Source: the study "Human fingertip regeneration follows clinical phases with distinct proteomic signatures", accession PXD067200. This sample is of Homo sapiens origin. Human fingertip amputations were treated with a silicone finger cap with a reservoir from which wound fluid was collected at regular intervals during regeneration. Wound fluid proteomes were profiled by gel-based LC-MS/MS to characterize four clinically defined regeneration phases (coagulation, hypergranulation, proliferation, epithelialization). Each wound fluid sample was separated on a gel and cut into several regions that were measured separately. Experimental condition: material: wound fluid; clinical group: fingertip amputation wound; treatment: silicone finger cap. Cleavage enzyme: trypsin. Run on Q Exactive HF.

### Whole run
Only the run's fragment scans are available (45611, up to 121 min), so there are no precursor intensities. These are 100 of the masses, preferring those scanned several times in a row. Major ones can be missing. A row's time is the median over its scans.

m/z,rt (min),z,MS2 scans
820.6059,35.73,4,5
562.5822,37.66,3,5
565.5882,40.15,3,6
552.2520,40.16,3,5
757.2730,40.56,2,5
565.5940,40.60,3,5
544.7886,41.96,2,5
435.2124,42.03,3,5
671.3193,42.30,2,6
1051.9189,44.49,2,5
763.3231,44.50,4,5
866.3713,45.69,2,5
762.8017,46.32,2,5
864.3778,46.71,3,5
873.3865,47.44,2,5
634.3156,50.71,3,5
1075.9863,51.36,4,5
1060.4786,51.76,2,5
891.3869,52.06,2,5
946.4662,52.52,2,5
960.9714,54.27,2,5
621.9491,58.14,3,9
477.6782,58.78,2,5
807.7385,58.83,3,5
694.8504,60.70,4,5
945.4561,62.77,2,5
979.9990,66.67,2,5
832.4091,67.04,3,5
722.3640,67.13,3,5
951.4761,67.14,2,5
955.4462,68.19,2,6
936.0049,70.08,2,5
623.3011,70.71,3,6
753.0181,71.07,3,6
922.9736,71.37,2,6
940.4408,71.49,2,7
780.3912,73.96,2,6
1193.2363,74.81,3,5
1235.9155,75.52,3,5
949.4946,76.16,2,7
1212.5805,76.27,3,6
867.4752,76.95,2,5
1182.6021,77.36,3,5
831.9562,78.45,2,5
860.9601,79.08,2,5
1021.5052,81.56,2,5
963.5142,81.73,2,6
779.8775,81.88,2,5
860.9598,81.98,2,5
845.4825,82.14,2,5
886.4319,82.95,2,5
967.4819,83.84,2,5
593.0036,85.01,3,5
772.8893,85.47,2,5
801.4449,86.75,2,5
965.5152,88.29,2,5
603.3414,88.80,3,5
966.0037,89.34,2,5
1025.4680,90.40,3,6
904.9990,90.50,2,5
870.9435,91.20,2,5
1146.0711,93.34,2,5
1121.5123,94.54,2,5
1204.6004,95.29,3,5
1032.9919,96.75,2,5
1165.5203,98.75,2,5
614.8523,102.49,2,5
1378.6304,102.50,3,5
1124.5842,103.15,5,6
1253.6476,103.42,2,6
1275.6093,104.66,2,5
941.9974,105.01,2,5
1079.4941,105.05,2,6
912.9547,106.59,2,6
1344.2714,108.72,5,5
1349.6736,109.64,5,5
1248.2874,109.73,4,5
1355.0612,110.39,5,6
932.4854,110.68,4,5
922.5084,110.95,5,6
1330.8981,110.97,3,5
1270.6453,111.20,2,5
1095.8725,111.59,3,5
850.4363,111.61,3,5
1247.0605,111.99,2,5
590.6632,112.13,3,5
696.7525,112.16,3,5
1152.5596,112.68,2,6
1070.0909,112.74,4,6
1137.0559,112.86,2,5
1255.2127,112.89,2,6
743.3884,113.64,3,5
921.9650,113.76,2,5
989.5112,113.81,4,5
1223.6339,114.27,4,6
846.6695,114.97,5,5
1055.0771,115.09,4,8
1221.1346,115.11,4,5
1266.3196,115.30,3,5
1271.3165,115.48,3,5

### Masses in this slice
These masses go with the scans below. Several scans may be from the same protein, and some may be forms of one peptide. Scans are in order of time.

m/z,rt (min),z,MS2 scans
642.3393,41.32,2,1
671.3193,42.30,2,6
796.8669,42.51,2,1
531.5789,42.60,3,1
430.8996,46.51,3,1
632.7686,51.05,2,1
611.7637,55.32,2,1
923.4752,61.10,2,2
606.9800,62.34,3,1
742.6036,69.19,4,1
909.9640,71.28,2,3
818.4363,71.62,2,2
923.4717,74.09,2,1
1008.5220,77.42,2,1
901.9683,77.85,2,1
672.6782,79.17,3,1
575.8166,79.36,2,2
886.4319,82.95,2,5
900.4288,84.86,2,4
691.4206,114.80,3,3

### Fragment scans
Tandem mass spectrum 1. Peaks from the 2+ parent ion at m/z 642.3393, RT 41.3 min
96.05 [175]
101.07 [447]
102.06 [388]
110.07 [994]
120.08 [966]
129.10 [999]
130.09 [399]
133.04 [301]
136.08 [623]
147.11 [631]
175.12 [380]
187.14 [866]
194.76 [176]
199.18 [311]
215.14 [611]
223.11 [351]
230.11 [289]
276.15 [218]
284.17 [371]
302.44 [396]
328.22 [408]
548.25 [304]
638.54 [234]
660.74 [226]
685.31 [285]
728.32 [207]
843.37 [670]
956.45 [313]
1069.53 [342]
Peptide: TILISAHGNS(+27.99)SR (confidence 0.45) / TILISAHGNSS(+27.99)R (confidence 0.45) / anything else (confidence 0.10)
What each peak is for the first candidate: 110.07 = imm(H); 175.12 = y1; 187.14 = a2; 215.14 = b2; 328.22 = b3; 548.25 = y5; 685.31 = y6; 843.37 = y8; 956.45 = y9; 1069.53 = y10

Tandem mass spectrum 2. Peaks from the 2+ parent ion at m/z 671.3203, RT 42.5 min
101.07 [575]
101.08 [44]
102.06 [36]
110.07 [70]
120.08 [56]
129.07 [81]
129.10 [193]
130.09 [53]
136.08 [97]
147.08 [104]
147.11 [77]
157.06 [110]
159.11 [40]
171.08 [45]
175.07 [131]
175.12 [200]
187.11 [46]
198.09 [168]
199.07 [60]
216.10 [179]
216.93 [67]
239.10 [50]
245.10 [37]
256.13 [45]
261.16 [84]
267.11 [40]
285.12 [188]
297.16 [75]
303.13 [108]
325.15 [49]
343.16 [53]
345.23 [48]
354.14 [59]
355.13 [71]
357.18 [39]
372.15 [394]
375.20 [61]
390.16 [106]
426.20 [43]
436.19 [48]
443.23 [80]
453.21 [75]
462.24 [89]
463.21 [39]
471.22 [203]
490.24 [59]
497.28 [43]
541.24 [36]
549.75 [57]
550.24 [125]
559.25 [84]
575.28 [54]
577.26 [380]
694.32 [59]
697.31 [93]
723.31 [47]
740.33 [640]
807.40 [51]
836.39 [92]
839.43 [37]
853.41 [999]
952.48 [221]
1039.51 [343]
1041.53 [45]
Peptide: SSQSVLYS(+27.99)SNNK (confidence 0.85) / SSQSVLYSS(+27.99)NNK (confidence 0.05)
What each peak is for the first candidate: 101.07 = imm(Q); 129.10 = y1-H2O; 130.09 = y1-NH3; 136.08 = imm(Y); 147.08 = a2; 147.11 = y1; 157.06 = b2-H2O; 159.11 = int(SV-CO); 175.07 = b2; 187.11 = int(SV); 198.09 = int(SQ-H2O); 216.10 = int(SQ); 261.16 = y2; 285.12 = b3-H2O; 303.13 = b3; 372.15 = b4-H2O; 375.20 = y3; 390.16 = b4; 462.24 = y4; 471.22 = b5-H2O; 559.25 = y5-H2O; 575.28 = y10-H2O(2+); 577.26 = y5; 740.33 = y6; 836.39 = y7-NH3; 853.41 = y7; 952.48 = y8; 1039.51 = y9

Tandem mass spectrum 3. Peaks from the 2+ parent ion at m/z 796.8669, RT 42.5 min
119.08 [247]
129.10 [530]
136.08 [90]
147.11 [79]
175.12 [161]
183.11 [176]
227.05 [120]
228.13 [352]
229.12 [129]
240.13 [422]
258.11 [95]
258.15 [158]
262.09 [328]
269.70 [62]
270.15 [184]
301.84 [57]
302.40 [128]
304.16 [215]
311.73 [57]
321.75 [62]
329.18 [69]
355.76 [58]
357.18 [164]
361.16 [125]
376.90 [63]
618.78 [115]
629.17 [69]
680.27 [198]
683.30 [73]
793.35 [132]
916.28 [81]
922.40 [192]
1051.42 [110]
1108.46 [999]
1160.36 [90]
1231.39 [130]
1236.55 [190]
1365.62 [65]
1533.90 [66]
Peptide: GAVEKGEELSC(+57.02)EER (confidence 0.99)
What each peak is: 175.12 = y1; 228.13 = b3; 229.12 = int(VE); 240.13 = int(EK-H2O); 258.15 = int(EK); 304.16 = y2; 329.18 = a4; 357.18 = b4; 361.16 = int(LSC(+57.02)); 618.78 = y10(2+); 680.27 = y5; 683.30 = y11(2+); 793.35 = y6; 922.40 = y7; 1108.46 = y9; 1236.55 = y10

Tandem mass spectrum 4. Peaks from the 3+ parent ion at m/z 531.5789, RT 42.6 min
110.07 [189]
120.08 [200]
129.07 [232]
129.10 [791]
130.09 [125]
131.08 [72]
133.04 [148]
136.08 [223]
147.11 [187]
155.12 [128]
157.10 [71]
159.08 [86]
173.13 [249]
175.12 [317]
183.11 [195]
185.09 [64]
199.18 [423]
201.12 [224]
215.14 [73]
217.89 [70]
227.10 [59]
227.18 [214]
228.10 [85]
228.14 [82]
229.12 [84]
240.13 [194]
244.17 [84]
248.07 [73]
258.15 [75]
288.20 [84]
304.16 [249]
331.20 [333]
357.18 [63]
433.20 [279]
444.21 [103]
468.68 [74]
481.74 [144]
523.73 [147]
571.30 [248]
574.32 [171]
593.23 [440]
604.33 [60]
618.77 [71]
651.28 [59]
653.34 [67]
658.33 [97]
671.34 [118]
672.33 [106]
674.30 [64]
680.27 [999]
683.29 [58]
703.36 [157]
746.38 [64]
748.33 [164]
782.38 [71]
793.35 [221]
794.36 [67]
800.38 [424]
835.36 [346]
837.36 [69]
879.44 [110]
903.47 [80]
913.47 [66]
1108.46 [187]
The same neutral mass as scan 3, in a different charge state and at about the same time. Shared peaks include scan 3's b4, y1, y2, y5, y6, y9, y10(2+) and y11(2+).
Peptide: GAVEKGEELSC(+57.02)EER (confidence 0.99)
What each peak is: 129.07 = b2; 133.04 = imm(C(cam)); 175.12 = y1; 228.14 = b3; 304.16 = y2; 357.18 = b4; 433.20 = y3; 444.21 = int(EKGE); 593.23 = y4; 618.77 = y10(2+); 653.34 = b7-H2O; 671.34 = b7; 674.30 = y11-H2O(2+); 680.27 = y5; 683.29 = y11(2+); 782.38 = b8-H2O; 793.35 = y6; 800.38 = b8; 913.47 = b9; 1108.46 = y9

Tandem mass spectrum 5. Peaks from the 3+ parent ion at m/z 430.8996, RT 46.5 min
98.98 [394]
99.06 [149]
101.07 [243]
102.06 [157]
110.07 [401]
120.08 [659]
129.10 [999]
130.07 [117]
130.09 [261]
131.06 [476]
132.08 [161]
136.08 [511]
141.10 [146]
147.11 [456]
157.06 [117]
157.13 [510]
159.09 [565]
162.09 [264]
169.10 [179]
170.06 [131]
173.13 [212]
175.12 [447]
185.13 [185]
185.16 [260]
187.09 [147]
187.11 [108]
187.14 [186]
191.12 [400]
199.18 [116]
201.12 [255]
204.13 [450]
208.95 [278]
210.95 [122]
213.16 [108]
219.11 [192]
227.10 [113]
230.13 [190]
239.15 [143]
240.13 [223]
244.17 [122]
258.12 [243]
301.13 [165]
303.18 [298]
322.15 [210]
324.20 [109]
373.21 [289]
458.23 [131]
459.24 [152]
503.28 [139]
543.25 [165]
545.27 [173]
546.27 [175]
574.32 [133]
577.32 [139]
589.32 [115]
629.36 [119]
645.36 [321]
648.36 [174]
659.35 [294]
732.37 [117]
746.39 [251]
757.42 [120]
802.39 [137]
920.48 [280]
Peptide: LAWYQQKPEK (confidence 0.99)
What each peak is: 101.07 = imm(Q); 102.06 = imm(E); 129.10 = y1-H2O; 130.09 = y1-NH3; 136.08 = imm(Y); 147.11 = y1; 157.13 = a2; 159.09 = imm(W); 185.13 = b2; 187.11 = y3(2+); 373.21 = y3; 545.27 = y8-NH3(2+); 629.36 = y5; 757.42 = y6; 920.48 = y7

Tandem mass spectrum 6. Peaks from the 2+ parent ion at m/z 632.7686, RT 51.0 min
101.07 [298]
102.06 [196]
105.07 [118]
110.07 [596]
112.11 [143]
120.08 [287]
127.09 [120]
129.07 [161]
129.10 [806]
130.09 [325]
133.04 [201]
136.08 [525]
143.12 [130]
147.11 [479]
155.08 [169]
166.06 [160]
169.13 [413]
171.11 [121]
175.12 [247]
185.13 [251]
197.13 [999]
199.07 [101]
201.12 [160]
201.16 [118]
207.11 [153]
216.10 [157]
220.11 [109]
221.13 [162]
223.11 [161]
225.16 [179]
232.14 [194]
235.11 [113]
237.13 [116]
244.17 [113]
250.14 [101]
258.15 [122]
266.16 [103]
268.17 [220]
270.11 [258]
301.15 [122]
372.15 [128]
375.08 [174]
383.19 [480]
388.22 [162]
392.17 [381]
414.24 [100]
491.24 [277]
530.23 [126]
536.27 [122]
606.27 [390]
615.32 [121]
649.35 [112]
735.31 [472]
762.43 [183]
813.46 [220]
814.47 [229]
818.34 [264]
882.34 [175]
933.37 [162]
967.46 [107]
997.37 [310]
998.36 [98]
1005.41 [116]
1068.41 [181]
Peptide: (+26.02)-LGADM(+15.99)EDVC(+57.02)GR (confidence 0.90)
What each peak is: 102.06 = imm(E); 112.11 = a1; 133.04 = imm(C(cam)); 169.13 = a2; 175.12 = y1; 197.13 = b2; 232.14 = y2; 268.17 = b3; 383.19 = b4; 392.17 = y3; 491.24 = y4; 530.23 = b5; 606.27 = y5; 735.31 = y6; 882.34 = y7; 933.37 = y8-CH4SO; 997.37 = y8; 1068.41 = y9

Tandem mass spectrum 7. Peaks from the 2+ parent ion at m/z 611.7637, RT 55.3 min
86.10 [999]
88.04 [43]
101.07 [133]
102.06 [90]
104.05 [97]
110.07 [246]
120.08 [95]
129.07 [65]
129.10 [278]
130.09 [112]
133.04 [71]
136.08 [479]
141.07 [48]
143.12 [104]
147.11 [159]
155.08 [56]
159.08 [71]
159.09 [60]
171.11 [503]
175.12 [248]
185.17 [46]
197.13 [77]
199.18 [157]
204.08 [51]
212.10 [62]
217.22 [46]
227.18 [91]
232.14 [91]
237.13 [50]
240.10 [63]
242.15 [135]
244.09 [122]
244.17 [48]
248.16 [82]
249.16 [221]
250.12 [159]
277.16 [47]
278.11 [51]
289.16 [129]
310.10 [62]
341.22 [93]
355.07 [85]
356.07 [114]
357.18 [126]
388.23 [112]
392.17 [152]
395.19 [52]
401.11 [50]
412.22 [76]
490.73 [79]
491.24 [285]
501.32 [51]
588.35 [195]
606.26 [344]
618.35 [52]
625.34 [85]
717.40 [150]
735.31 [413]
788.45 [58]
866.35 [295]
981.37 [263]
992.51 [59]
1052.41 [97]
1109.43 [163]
Against scan 6, this peptide measures about 42.01 Da lighter. Recurring here: scan 6's y1, y2, y3, y4, y5 and y6.
Peptide: LGADMEDVC(+57.02)GR (confidence 0.99)
What each peak is: 86.10 = imm(L/I); 88.04 = imm(D); 101.07 = int(GA-CO); 102.06 = imm(E); 104.05 = imm(M); 129.07 = int(GA); 133.04 = imm(C(cam)); 143.12 = a2; 171.11 = b2; 175.12 = y1; 232.14 = y2; 242.15 = b3; 244.09 = int(GAD); 357.18 = b4; 392.17 = y3; 491.24 = y4; 606.26 = y5; 735.31 = y6; 866.35 = y7; 981.37 = y8; 1052.41 = y9; 1109.43 = y10

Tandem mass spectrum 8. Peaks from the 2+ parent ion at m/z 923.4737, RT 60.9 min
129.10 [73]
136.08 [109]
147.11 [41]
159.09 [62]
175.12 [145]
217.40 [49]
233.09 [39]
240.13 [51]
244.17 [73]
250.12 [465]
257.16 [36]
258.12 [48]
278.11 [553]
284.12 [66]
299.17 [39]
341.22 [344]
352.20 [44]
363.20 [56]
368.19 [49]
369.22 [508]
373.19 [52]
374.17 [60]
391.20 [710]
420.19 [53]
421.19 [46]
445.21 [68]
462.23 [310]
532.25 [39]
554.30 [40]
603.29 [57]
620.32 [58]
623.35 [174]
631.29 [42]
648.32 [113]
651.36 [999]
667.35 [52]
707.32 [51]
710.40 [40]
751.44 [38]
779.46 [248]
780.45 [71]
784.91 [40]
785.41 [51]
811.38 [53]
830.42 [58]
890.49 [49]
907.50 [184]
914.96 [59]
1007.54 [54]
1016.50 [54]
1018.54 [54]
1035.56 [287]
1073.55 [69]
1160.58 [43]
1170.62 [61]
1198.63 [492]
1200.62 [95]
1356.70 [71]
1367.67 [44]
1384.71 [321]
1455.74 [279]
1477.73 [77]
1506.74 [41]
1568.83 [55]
Peptide: NYLAWYQQK(+27.99)PGQPPK (confidence 0.85) / anything else (confidence 0.15)
What each peak is: 129.10 = y1-H2O; 136.08 = imm(Y); 147.11 = y1; 159.09 = imm(W); 244.17 = y2; 250.12 = a2; 258.12 = int(AW); 278.11 = b2; 341.22 = y3; 363.20 = a3; 373.19 = b3-H2O; 374.17 = b3-NH3; 391.20 = b3; 420.19 = int(YQQ); 421.19 = int(AWY); 445.21 = b4-NH3; 462.23 = b4; 603.29 = b9-H2O(2+); 623.35 = y6; 631.29 = b5-NH3; 648.32 = b5; 779.46 = y7; 784.91 = y13(2+); 785.41 = y13(2+) isotope; 811.38 = b6; 890.49 = y8-NH3; 907.50 = y8; 914.96 = precursor-NH3(2+); 1018.54 = y9-NH3; 1035.56 = y9; 1198.63 = y10; 1367.67 = y11-NH3; 1384.71 = y11; 1455.74 = y12; 1568.83 = y13

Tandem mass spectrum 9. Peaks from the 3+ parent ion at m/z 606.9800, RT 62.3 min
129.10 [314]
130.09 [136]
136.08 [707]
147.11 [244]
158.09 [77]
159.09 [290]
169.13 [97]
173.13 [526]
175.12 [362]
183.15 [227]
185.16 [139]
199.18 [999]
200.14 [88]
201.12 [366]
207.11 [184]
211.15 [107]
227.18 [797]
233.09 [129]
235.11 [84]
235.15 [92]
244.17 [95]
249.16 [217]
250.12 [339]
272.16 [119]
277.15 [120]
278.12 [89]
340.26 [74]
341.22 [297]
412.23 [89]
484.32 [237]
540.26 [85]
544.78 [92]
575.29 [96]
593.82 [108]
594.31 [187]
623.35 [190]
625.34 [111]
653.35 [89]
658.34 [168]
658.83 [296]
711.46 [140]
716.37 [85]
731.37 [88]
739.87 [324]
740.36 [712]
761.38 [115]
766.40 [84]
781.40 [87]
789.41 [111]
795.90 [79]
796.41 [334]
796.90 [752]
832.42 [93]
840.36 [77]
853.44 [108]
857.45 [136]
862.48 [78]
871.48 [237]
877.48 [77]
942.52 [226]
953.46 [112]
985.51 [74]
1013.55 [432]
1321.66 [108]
Peptide: NYLAWYQ(+0.98)QKPGQPPK (confidence 0.20) / NYLAWYQQKPGQPPK with an M+1 precursor (confidence 0.15) / NYLAWYQQ(+0.98)KPGQPPK (confidence 0.15) / N(+0.98)YLAWYQQKPGQPPK (confidence 0.05) / anything else (confidence 0.45)
What each peak is for the first candidate: 129.10 = y1-H2O; 130.09 = y1-NH3; 136.08 = imm(Y); 147.11 = y1; 159.09 = imm(W); 235.15 = y4(2+); 244.17 = y2; 250.12 = a2; 278.12 = b2; 341.22 = y3; 623.35 = y6; 739.87 = b12(2+); 862.48 = y8-NH3

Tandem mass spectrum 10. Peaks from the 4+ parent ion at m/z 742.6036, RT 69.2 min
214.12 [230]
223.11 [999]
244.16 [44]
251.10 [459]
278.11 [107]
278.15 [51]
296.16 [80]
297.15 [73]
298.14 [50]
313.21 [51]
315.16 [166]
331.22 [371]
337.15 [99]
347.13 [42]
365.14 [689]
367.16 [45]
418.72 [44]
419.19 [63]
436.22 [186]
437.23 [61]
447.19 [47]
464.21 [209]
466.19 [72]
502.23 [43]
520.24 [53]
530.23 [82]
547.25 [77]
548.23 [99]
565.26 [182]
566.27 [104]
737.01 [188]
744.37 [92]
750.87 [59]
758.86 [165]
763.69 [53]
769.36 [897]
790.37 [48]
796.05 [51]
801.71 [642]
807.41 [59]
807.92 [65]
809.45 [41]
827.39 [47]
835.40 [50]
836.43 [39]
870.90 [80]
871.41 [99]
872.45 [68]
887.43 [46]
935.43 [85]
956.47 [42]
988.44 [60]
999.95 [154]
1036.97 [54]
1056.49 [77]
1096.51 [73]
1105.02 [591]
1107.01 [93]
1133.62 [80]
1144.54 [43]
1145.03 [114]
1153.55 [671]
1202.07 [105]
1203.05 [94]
Peptide: SYNVTPPPIEESHPYYQEIYNDRR (confidence 0.99)
What each peak is: 214.12 = int(NV); 223.11 = a2; 251.10 = b2; 278.11 = int(YN); 278.15 = int(TPP-H2O); 296.16 = int(TPP); 297.15 = int(NVT-H2O); 313.21 = y2-H2O; 315.16 = int(NVT); 331.22 = y2; 337.15 = a3; 347.13 = b3-H2O; 365.14 = b3; 418.72 = y6(2+); 436.22 = a4; 447.19 = b4-NH3; 464.21 = b4; 520.24 = int(EIYN); 547.25 = b5-H2O; 548.23 = b5-NH3; 565.26 = b5; 737.01 = y17(3+); 758.86 = y11(2+); 769.36 = y18(3+); 801.71 = y19(3+); 827.39 = y12(2+); 835.40 = y20(3+); 836.43 = y6; 870.90 = y13(2+); 871.41 = y13(2+) isotope; 935.43 = y14(2+); 999.95 = y15(2+); 1056.49 = y16(2+); 1096.51 = y17-NH3(2+); 1105.02 = y17(2+); 1144.54 = y18-H2O(2+); 1145.03 = y18-NH3(2+); 1153.55 = y18(2+); 1202.07 = y19(2+)

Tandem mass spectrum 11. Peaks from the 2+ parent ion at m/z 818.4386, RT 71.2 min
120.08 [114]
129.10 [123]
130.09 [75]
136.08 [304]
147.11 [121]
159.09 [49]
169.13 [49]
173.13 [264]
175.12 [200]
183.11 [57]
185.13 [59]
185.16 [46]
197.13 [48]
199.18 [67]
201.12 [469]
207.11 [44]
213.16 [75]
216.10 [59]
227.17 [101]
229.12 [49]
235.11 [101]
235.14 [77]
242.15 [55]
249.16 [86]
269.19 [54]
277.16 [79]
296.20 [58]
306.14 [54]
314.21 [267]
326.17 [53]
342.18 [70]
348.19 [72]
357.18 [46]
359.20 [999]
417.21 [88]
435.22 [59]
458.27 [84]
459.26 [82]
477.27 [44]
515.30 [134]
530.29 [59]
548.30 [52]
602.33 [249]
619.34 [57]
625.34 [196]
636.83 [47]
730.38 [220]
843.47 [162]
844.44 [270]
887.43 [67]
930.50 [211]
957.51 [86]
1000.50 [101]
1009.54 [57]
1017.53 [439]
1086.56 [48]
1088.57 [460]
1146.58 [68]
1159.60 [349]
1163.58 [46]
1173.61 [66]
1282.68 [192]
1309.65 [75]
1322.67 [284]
Peptide: SLIYAASSLQSGVPSR (confidence 0.99)
What each peak is: 136.08 = imm(Y); 169.13 = int(VP-CO); 173.13 = a2; 175.12 = y1; 183.11 = b2-H2O; 197.13 = int(VP); 199.18 = int(LI-CO); 201.12 = b2; 207.11 = int(YA-CO); 216.10 = int(QS); 227.17 = int(LI); 235.11 = int(YA); 242.15 = int(LQ); 249.16 = int(IY-CO); 277.16 = int(IY); 296.20 = b3-H2O; 306.14 = int(YAA); 314.21 = b3; 342.18 = y3-NH3; 348.19 = int(IYA); 359.20 = y3; 458.27 = y4; 459.26 = b4-H2O; 477.27 = b4; 515.30 = y5; 530.29 = b5-H2O; 548.30 = b5; 602.33 = y6; 619.34 = b6; 730.38 = y7; 843.47 = y8; 930.50 = y9; 1000.50 = y10-NH3; 1017.53 = y10; 1088.57 = y11; 1159.60 = y12; 1322.67 = y13

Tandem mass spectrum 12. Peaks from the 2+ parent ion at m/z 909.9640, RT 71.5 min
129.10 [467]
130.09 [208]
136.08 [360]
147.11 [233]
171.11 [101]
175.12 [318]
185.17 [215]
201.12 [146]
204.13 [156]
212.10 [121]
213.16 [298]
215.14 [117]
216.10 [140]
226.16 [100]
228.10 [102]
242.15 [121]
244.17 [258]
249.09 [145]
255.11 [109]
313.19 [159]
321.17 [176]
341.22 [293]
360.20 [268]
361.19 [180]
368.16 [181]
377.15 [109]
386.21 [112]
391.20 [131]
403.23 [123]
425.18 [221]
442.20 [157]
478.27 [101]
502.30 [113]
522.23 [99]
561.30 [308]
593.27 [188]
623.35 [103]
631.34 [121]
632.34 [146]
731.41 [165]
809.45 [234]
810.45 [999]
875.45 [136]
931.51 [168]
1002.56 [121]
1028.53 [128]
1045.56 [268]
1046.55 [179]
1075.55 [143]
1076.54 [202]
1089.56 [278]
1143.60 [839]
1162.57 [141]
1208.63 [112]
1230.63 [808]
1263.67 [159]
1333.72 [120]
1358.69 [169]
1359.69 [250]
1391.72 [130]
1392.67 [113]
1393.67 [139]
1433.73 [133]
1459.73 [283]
Peptide: IVM(+15.99)TQSPDSLAVSLGER (confidence 0.99)
What each peak is: 175.12 = y1; 185.17 = a2; 213.16 = b2; 360.20 = b3; 361.19 = y3; 377.15 = int(M(+15.99)TQ); 561.30 = y5; 731.41 = y7; 931.51 = y9; 1028.53 = y10-H2O; 1046.55 = y10; 1143.60 = y11; 1230.63 = y12; 1358.69 = y13; 1359.69 = y13 isotope; 1459.73 = y14

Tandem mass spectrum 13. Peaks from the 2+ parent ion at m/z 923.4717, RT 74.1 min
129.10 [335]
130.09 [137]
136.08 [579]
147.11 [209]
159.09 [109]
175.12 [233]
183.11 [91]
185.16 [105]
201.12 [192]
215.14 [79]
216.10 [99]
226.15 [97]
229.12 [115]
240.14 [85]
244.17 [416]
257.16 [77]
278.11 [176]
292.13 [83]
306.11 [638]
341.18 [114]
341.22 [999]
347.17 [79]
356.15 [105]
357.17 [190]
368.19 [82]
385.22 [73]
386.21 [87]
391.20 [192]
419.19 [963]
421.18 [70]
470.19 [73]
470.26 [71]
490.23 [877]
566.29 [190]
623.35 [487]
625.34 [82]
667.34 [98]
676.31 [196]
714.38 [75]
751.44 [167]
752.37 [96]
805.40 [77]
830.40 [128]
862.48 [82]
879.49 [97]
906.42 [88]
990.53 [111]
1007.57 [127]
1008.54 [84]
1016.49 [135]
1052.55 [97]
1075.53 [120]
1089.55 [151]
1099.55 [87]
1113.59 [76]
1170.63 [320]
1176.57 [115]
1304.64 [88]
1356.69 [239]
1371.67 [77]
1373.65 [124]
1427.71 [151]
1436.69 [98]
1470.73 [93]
The same precursor as scan 8, but 13 min later. A modification may sit on another residue here, which would move the fragments between the two sites. Recurring here: scan 8's y1, y2, y3 and y6.
Peptide: (+27.99)-NYLAWYQQKPGQPPK (confidence 0.90)
What each peak is: 129.10 = y1-H2O; 130.09 = y1-NH3; 136.08 = imm(Y); 147.11 = y1; 159.09 = imm(W); 226.15 = y2-H2O; 244.17 = y2; 257.16 = int(QK); 278.11 = a2; 292.13 = int(YQ); 306.11 = b2; 341.22 = y3; 385.22 = int(QQK); 391.20 = a3; 419.19 = b3; 421.18 = int(AWY); 490.23 = b4; 623.35 = y6; 676.31 = b5; 714.38 = y12(2+); 751.44 = y7; 862.48 = y8-NH3; 990.53 = y9-NH3; 1007.57 = y9; 1170.63 = y10; 1356.69 = y11; 1427.71 = y12

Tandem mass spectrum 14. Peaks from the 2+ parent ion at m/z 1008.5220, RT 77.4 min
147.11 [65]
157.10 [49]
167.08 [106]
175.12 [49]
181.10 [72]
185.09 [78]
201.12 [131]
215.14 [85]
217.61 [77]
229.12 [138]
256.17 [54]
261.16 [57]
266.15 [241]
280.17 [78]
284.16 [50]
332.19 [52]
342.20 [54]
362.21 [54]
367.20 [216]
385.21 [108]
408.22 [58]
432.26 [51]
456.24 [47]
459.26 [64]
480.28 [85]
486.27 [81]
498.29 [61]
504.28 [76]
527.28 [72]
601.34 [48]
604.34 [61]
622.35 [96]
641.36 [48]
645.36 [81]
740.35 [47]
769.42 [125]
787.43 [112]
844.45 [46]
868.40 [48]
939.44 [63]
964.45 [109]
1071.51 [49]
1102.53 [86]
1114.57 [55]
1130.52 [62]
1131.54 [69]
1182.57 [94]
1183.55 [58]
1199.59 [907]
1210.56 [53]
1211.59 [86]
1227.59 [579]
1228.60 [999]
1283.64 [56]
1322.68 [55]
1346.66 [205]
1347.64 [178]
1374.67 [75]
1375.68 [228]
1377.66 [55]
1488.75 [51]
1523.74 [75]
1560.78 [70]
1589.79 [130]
Peptide: ATPSVTLFPPSSEELQANK (confidence 0.90)
What each peak is: 147.11 = y1; 261.16 = y2; 266.15 = int(PSV-H2O); 284.16 = int(PSV); 332.19 = y3; 362.21 = int(TLF); 385.21 = int(TPSV); 456.24 = b5; 459.26 = int(TLFP); 498.29 = int(PSVTL); 645.36 = int(PSVTLF); 1102.53 = y10; 1182.57 = y11-NH3; 1199.59 = y11; 1346.66 = y12; 1560.78 = y14

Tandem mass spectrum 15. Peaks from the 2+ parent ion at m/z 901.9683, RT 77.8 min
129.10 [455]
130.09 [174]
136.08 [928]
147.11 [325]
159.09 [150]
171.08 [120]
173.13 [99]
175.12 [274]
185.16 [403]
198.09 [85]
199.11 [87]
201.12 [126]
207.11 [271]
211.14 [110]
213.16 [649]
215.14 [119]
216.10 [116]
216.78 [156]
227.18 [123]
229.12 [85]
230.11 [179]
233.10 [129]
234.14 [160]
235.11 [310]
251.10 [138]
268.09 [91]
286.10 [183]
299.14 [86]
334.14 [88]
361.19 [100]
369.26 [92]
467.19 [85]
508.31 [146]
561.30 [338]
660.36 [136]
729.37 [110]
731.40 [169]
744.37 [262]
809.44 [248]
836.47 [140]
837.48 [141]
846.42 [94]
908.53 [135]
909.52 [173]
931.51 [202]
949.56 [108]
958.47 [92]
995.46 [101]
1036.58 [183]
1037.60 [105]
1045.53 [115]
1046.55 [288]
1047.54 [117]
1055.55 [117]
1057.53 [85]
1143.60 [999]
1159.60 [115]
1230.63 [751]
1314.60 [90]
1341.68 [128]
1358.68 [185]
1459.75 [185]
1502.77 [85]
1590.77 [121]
Relative to scan 12, the neutral mass is about 15.99 Da lighter. The peaks in common include that scan's y5, y7, y9, y10, y11, y12, y13 and y14.
Peptide: IVMTQSPDSLAVSLGER (confidence 0.99)
What each peak is: 175.12 = y1; 185.16 = a2; 213.16 = b2; 361.19 = y3; 561.30 = y5; 660.36 = y6; 731.40 = y7; 931.51 = y9; 1046.55 = y10; 1143.60 = y11; 1230.63 = y12; 1358.68 = y13; 1459.75 = y14; 1590.77 = y15

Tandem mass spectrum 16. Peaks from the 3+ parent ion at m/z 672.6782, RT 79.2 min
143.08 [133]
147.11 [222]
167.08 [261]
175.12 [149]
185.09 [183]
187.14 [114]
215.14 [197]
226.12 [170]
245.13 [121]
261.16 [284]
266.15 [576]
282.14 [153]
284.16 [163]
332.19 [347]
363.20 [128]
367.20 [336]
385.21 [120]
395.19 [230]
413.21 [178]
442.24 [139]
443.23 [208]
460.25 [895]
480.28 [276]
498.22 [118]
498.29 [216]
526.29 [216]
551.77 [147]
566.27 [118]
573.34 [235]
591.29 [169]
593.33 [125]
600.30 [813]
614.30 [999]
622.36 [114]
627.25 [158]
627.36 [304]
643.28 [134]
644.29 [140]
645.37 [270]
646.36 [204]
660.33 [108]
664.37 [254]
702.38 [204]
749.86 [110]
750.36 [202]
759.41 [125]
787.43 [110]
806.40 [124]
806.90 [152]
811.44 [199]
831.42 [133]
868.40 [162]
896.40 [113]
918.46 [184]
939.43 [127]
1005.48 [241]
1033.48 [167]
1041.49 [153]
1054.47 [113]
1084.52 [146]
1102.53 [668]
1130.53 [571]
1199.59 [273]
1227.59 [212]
The same neutral mass as scan 14, at another charge, but 2 min later. Recurring here: scan 14's y1, y2, y3, y10 and y11.
Peptide: ATPSVTLFPPSSEELQANK (confidence 0.90)
What each peak is: 147.11 = y1; 261.16 = y2; 266.15 = int(PSV-H2O); 282.14 = int(PPS); 284.16 = int(PSV); 332.19 = y3; 385.21 = int(TPSV); 442.24 = y4-H2O; 443.23 = y4-NH3; 460.25 = y4; 498.22 = int(PPSSE); 498.29 = int(PSVTL); 551.77 = y10(2+); 573.34 = y5; 591.29 = y11-H2O(2+); 600.30 = y11(2+); 702.38 = y6; 831.42 = y7; 918.46 = y8; 1005.48 = y9; 1084.52 = y10-H2O; 1102.53 = y10; 1199.59 = y11

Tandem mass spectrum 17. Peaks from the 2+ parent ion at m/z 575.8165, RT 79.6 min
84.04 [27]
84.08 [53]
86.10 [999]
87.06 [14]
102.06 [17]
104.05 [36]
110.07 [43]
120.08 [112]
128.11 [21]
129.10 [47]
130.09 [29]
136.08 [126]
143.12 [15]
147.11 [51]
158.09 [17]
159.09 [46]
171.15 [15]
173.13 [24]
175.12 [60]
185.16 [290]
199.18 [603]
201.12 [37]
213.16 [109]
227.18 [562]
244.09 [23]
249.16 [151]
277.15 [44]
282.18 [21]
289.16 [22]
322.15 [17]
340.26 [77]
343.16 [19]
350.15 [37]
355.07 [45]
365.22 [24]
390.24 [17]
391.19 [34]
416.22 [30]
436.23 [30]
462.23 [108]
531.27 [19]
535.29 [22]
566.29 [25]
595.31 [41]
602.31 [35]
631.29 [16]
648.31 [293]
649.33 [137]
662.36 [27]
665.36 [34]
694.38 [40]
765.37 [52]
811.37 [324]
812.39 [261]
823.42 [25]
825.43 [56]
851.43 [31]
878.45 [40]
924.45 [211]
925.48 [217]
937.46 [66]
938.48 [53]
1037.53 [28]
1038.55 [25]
Peptide: LLIYWAS(+27.99)TR (confidence 0.50) / LLIYWAST(+27.99)R (confidence 0.35)
What each peak is for the first candidate: 86.10 = imm(L/I); 136.08 = imm(Y); 158.09 = y1-NH3; 159.09 = imm(W); 175.12 = y1; 199.18 = a2; 227.18 = b2; 249.16 = int(IY-CO); 277.15 = int(IY); 322.15 = int(YW-CO); 340.26 = b3; 350.15 = int(YW); 390.24 = int(LIY); 391.19 = y3; 462.23 = y4; 631.29 = y5-NH3; 648.31 = y5; 811.37 = y6; 924.45 = y7; 1037.53 = y8

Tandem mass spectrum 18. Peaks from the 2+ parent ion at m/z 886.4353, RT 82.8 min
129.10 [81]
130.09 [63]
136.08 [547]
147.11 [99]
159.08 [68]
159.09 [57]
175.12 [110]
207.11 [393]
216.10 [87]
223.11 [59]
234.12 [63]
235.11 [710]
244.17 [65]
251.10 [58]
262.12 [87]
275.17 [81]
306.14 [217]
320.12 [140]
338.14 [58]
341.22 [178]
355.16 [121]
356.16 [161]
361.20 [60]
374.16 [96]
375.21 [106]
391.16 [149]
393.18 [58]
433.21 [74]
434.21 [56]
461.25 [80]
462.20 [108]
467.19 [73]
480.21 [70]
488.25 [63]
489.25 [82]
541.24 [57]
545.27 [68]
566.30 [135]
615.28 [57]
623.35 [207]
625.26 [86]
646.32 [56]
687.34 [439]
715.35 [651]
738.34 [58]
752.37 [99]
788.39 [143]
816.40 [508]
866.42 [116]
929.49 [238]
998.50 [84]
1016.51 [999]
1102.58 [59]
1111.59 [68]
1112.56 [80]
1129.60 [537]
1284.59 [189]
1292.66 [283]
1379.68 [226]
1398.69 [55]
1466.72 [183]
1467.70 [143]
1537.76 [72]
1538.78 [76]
Peptide: YAASSYLSLTPEQWR (confidence 0.99)
What each peak is: 136.08 = imm(Y); 159.08 = int(AS); 159.09 = imm(W); 175.12 = y1; 207.11 = a2; 223.11 = int(SY-CO); 235.11 = b2; 251.10 = int(SY); 306.14 = b3; 355.16 = int(PEQ); 361.20 = y2; 393.18 = b4; 462.20 = b5-H2O; 480.21 = b5; 489.25 = y3; 541.24 = int(PEQW); 625.26 = b6-H2O; 715.35 = y5; 738.34 = b7-H2O; 816.40 = y6; 929.49 = y7; 998.50 = y8-H2O; 1016.51 = y8; 1111.59 = y9-H2O; 1112.56 = y9-NH3; 1129.60 = y9; 1292.66 = y10; 1379.68 = y11; 1466.72 = y12; 1537.76 = y13

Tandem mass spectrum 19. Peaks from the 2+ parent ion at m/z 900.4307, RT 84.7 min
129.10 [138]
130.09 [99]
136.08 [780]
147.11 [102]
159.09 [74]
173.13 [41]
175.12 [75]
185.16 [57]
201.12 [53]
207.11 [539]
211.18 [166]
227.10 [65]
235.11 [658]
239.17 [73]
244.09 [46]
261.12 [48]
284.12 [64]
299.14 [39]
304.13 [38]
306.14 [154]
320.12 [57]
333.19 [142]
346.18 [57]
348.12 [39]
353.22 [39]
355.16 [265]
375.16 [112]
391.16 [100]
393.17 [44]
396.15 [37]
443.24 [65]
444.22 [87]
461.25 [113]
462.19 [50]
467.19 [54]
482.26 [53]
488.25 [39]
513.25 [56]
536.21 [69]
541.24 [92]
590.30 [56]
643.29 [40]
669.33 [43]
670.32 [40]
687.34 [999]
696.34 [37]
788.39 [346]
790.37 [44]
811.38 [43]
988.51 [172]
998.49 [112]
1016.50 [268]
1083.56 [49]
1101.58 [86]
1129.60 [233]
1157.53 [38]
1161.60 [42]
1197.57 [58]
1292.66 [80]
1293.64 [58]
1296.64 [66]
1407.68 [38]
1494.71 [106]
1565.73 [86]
Relative to scan 18, the neutral mass is about 27.99 Da heavier. Shared peaks include that scan's b2, b3, b4, y1, y8, y9 and y10. Moved by the same mass: that scan's y11 to 1407.68, y12 to 1494.71, y13 to 1565.73.
Peptide: YAASS(+27.99)YLSLTPEQWR (confidence 0.90)
What each peak is: 136.08 = imm(Y); 159.09 = imm(W); 175.12 = y1; 207.11 = a2; 227.10 = int(PE); 235.11 = b2; 306.14 = b3; 355.16 = int(PEQ); 375.16 = b4-H2O; 393.17 = b4; 541.24 = int(PEQW); 998.49 = y8-H2O; 1016.50 = y8; 1129.60 = y9; 1292.66 = y10; 1407.68 = y11; 1494.71 = y12; 1565.73 = y13

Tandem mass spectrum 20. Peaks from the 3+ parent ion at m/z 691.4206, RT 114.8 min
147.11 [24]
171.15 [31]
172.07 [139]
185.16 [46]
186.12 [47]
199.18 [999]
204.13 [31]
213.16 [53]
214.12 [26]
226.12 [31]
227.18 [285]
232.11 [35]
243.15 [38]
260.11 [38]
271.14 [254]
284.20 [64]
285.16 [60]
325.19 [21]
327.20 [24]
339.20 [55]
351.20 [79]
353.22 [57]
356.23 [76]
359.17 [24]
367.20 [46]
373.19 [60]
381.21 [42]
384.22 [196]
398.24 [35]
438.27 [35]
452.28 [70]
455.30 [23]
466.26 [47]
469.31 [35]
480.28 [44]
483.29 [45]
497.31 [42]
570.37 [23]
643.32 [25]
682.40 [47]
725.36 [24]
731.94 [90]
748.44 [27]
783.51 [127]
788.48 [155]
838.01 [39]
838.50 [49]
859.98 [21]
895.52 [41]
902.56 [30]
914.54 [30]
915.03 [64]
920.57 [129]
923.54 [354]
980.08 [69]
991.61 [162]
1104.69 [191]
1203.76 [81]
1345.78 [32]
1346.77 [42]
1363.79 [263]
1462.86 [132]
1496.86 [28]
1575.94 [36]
Peptide: no peptide assigned

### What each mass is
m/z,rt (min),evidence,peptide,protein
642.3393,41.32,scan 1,TILISAHGNS(+27.99)SR (site uncertain),BPGM
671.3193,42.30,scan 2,SSQSVLYS(+27.99)SNNK (site uncertain),IGKV4-1
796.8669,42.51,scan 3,GAVEKGEELSC(+57.02)EER,SFN
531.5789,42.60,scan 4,GAVEKGEELSC(+57.02)EER,SFN
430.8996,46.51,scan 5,LAWYQQKPEK,IGKV1D-16
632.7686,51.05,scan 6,(+26.02)-LGADM(+15.99)EDVC(+57.02)GR,APOE
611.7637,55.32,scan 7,LGADMEDVC(+57.02)GR,APOE
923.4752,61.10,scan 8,NYLAWYQQK(+27.99)PGQPPK,IGKV4-1
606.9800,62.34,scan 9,NYLAWYQ(+0.98)QKPGQPPK (only a guess),"IGKV4-1, if the peptide is right"
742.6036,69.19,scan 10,SYNVTPPPIEESHPYYQEIYNDRR,BPGM
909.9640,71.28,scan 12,IVM(+15.99)TQSPDSLAVSLGER,IGKV4-1
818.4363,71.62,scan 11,SLIYAASSLQSGVPSR,IGKV1D-16
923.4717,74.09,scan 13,(+27.99)-NYLAWYQQKPGQPPK,IGKV4-1
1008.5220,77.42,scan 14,ATPSVTLFPPSSEELQANK,IGLL1
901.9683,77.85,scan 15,IVMTQSPDSLAVSLGER,IGKV4-1
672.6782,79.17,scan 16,ATPSVTLFPPSSEELQANK,IGLL1
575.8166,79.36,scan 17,LLIYWAS(+27.99)TR (site uncertain),IGKV4-1
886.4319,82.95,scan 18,YAASSYLSLTPEQWR,IGLL1
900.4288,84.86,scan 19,YAASS(+27.99)YLSLTPEQWR,IGLL1
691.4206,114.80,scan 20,unlabelled,-

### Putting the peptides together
- Scans 1 and 10: 2 peptides of Bisphosphoglycerate mutase (BPGM, P07738). These scans cover residues 118-141 and 182-193 of its 259 residues.
- Scans 2, 8, 12, 13, 15 and 17: 4 peptides of Immunoglobulin kappa variable 4-1 (IGKV4-1, P06312). These scans cover residues 22-38 and 45-80 of its 121 residues. Scan 9 may belong here too.
- Scans 5 and 11: 2 peptides of Immunoglobulin kappa variable 1D-16 (IGKV1D-16, P01601). These scans cover residues 55-64 and 68-83 of its 117 residues.
- Scans 14, 16, 18 and 19: 2 peptides of Immunoglobulin lambda-like polypeptide 1 (IGLL1, P15814). These scans cover residues 112-130 and 173-187 of its 213 residues.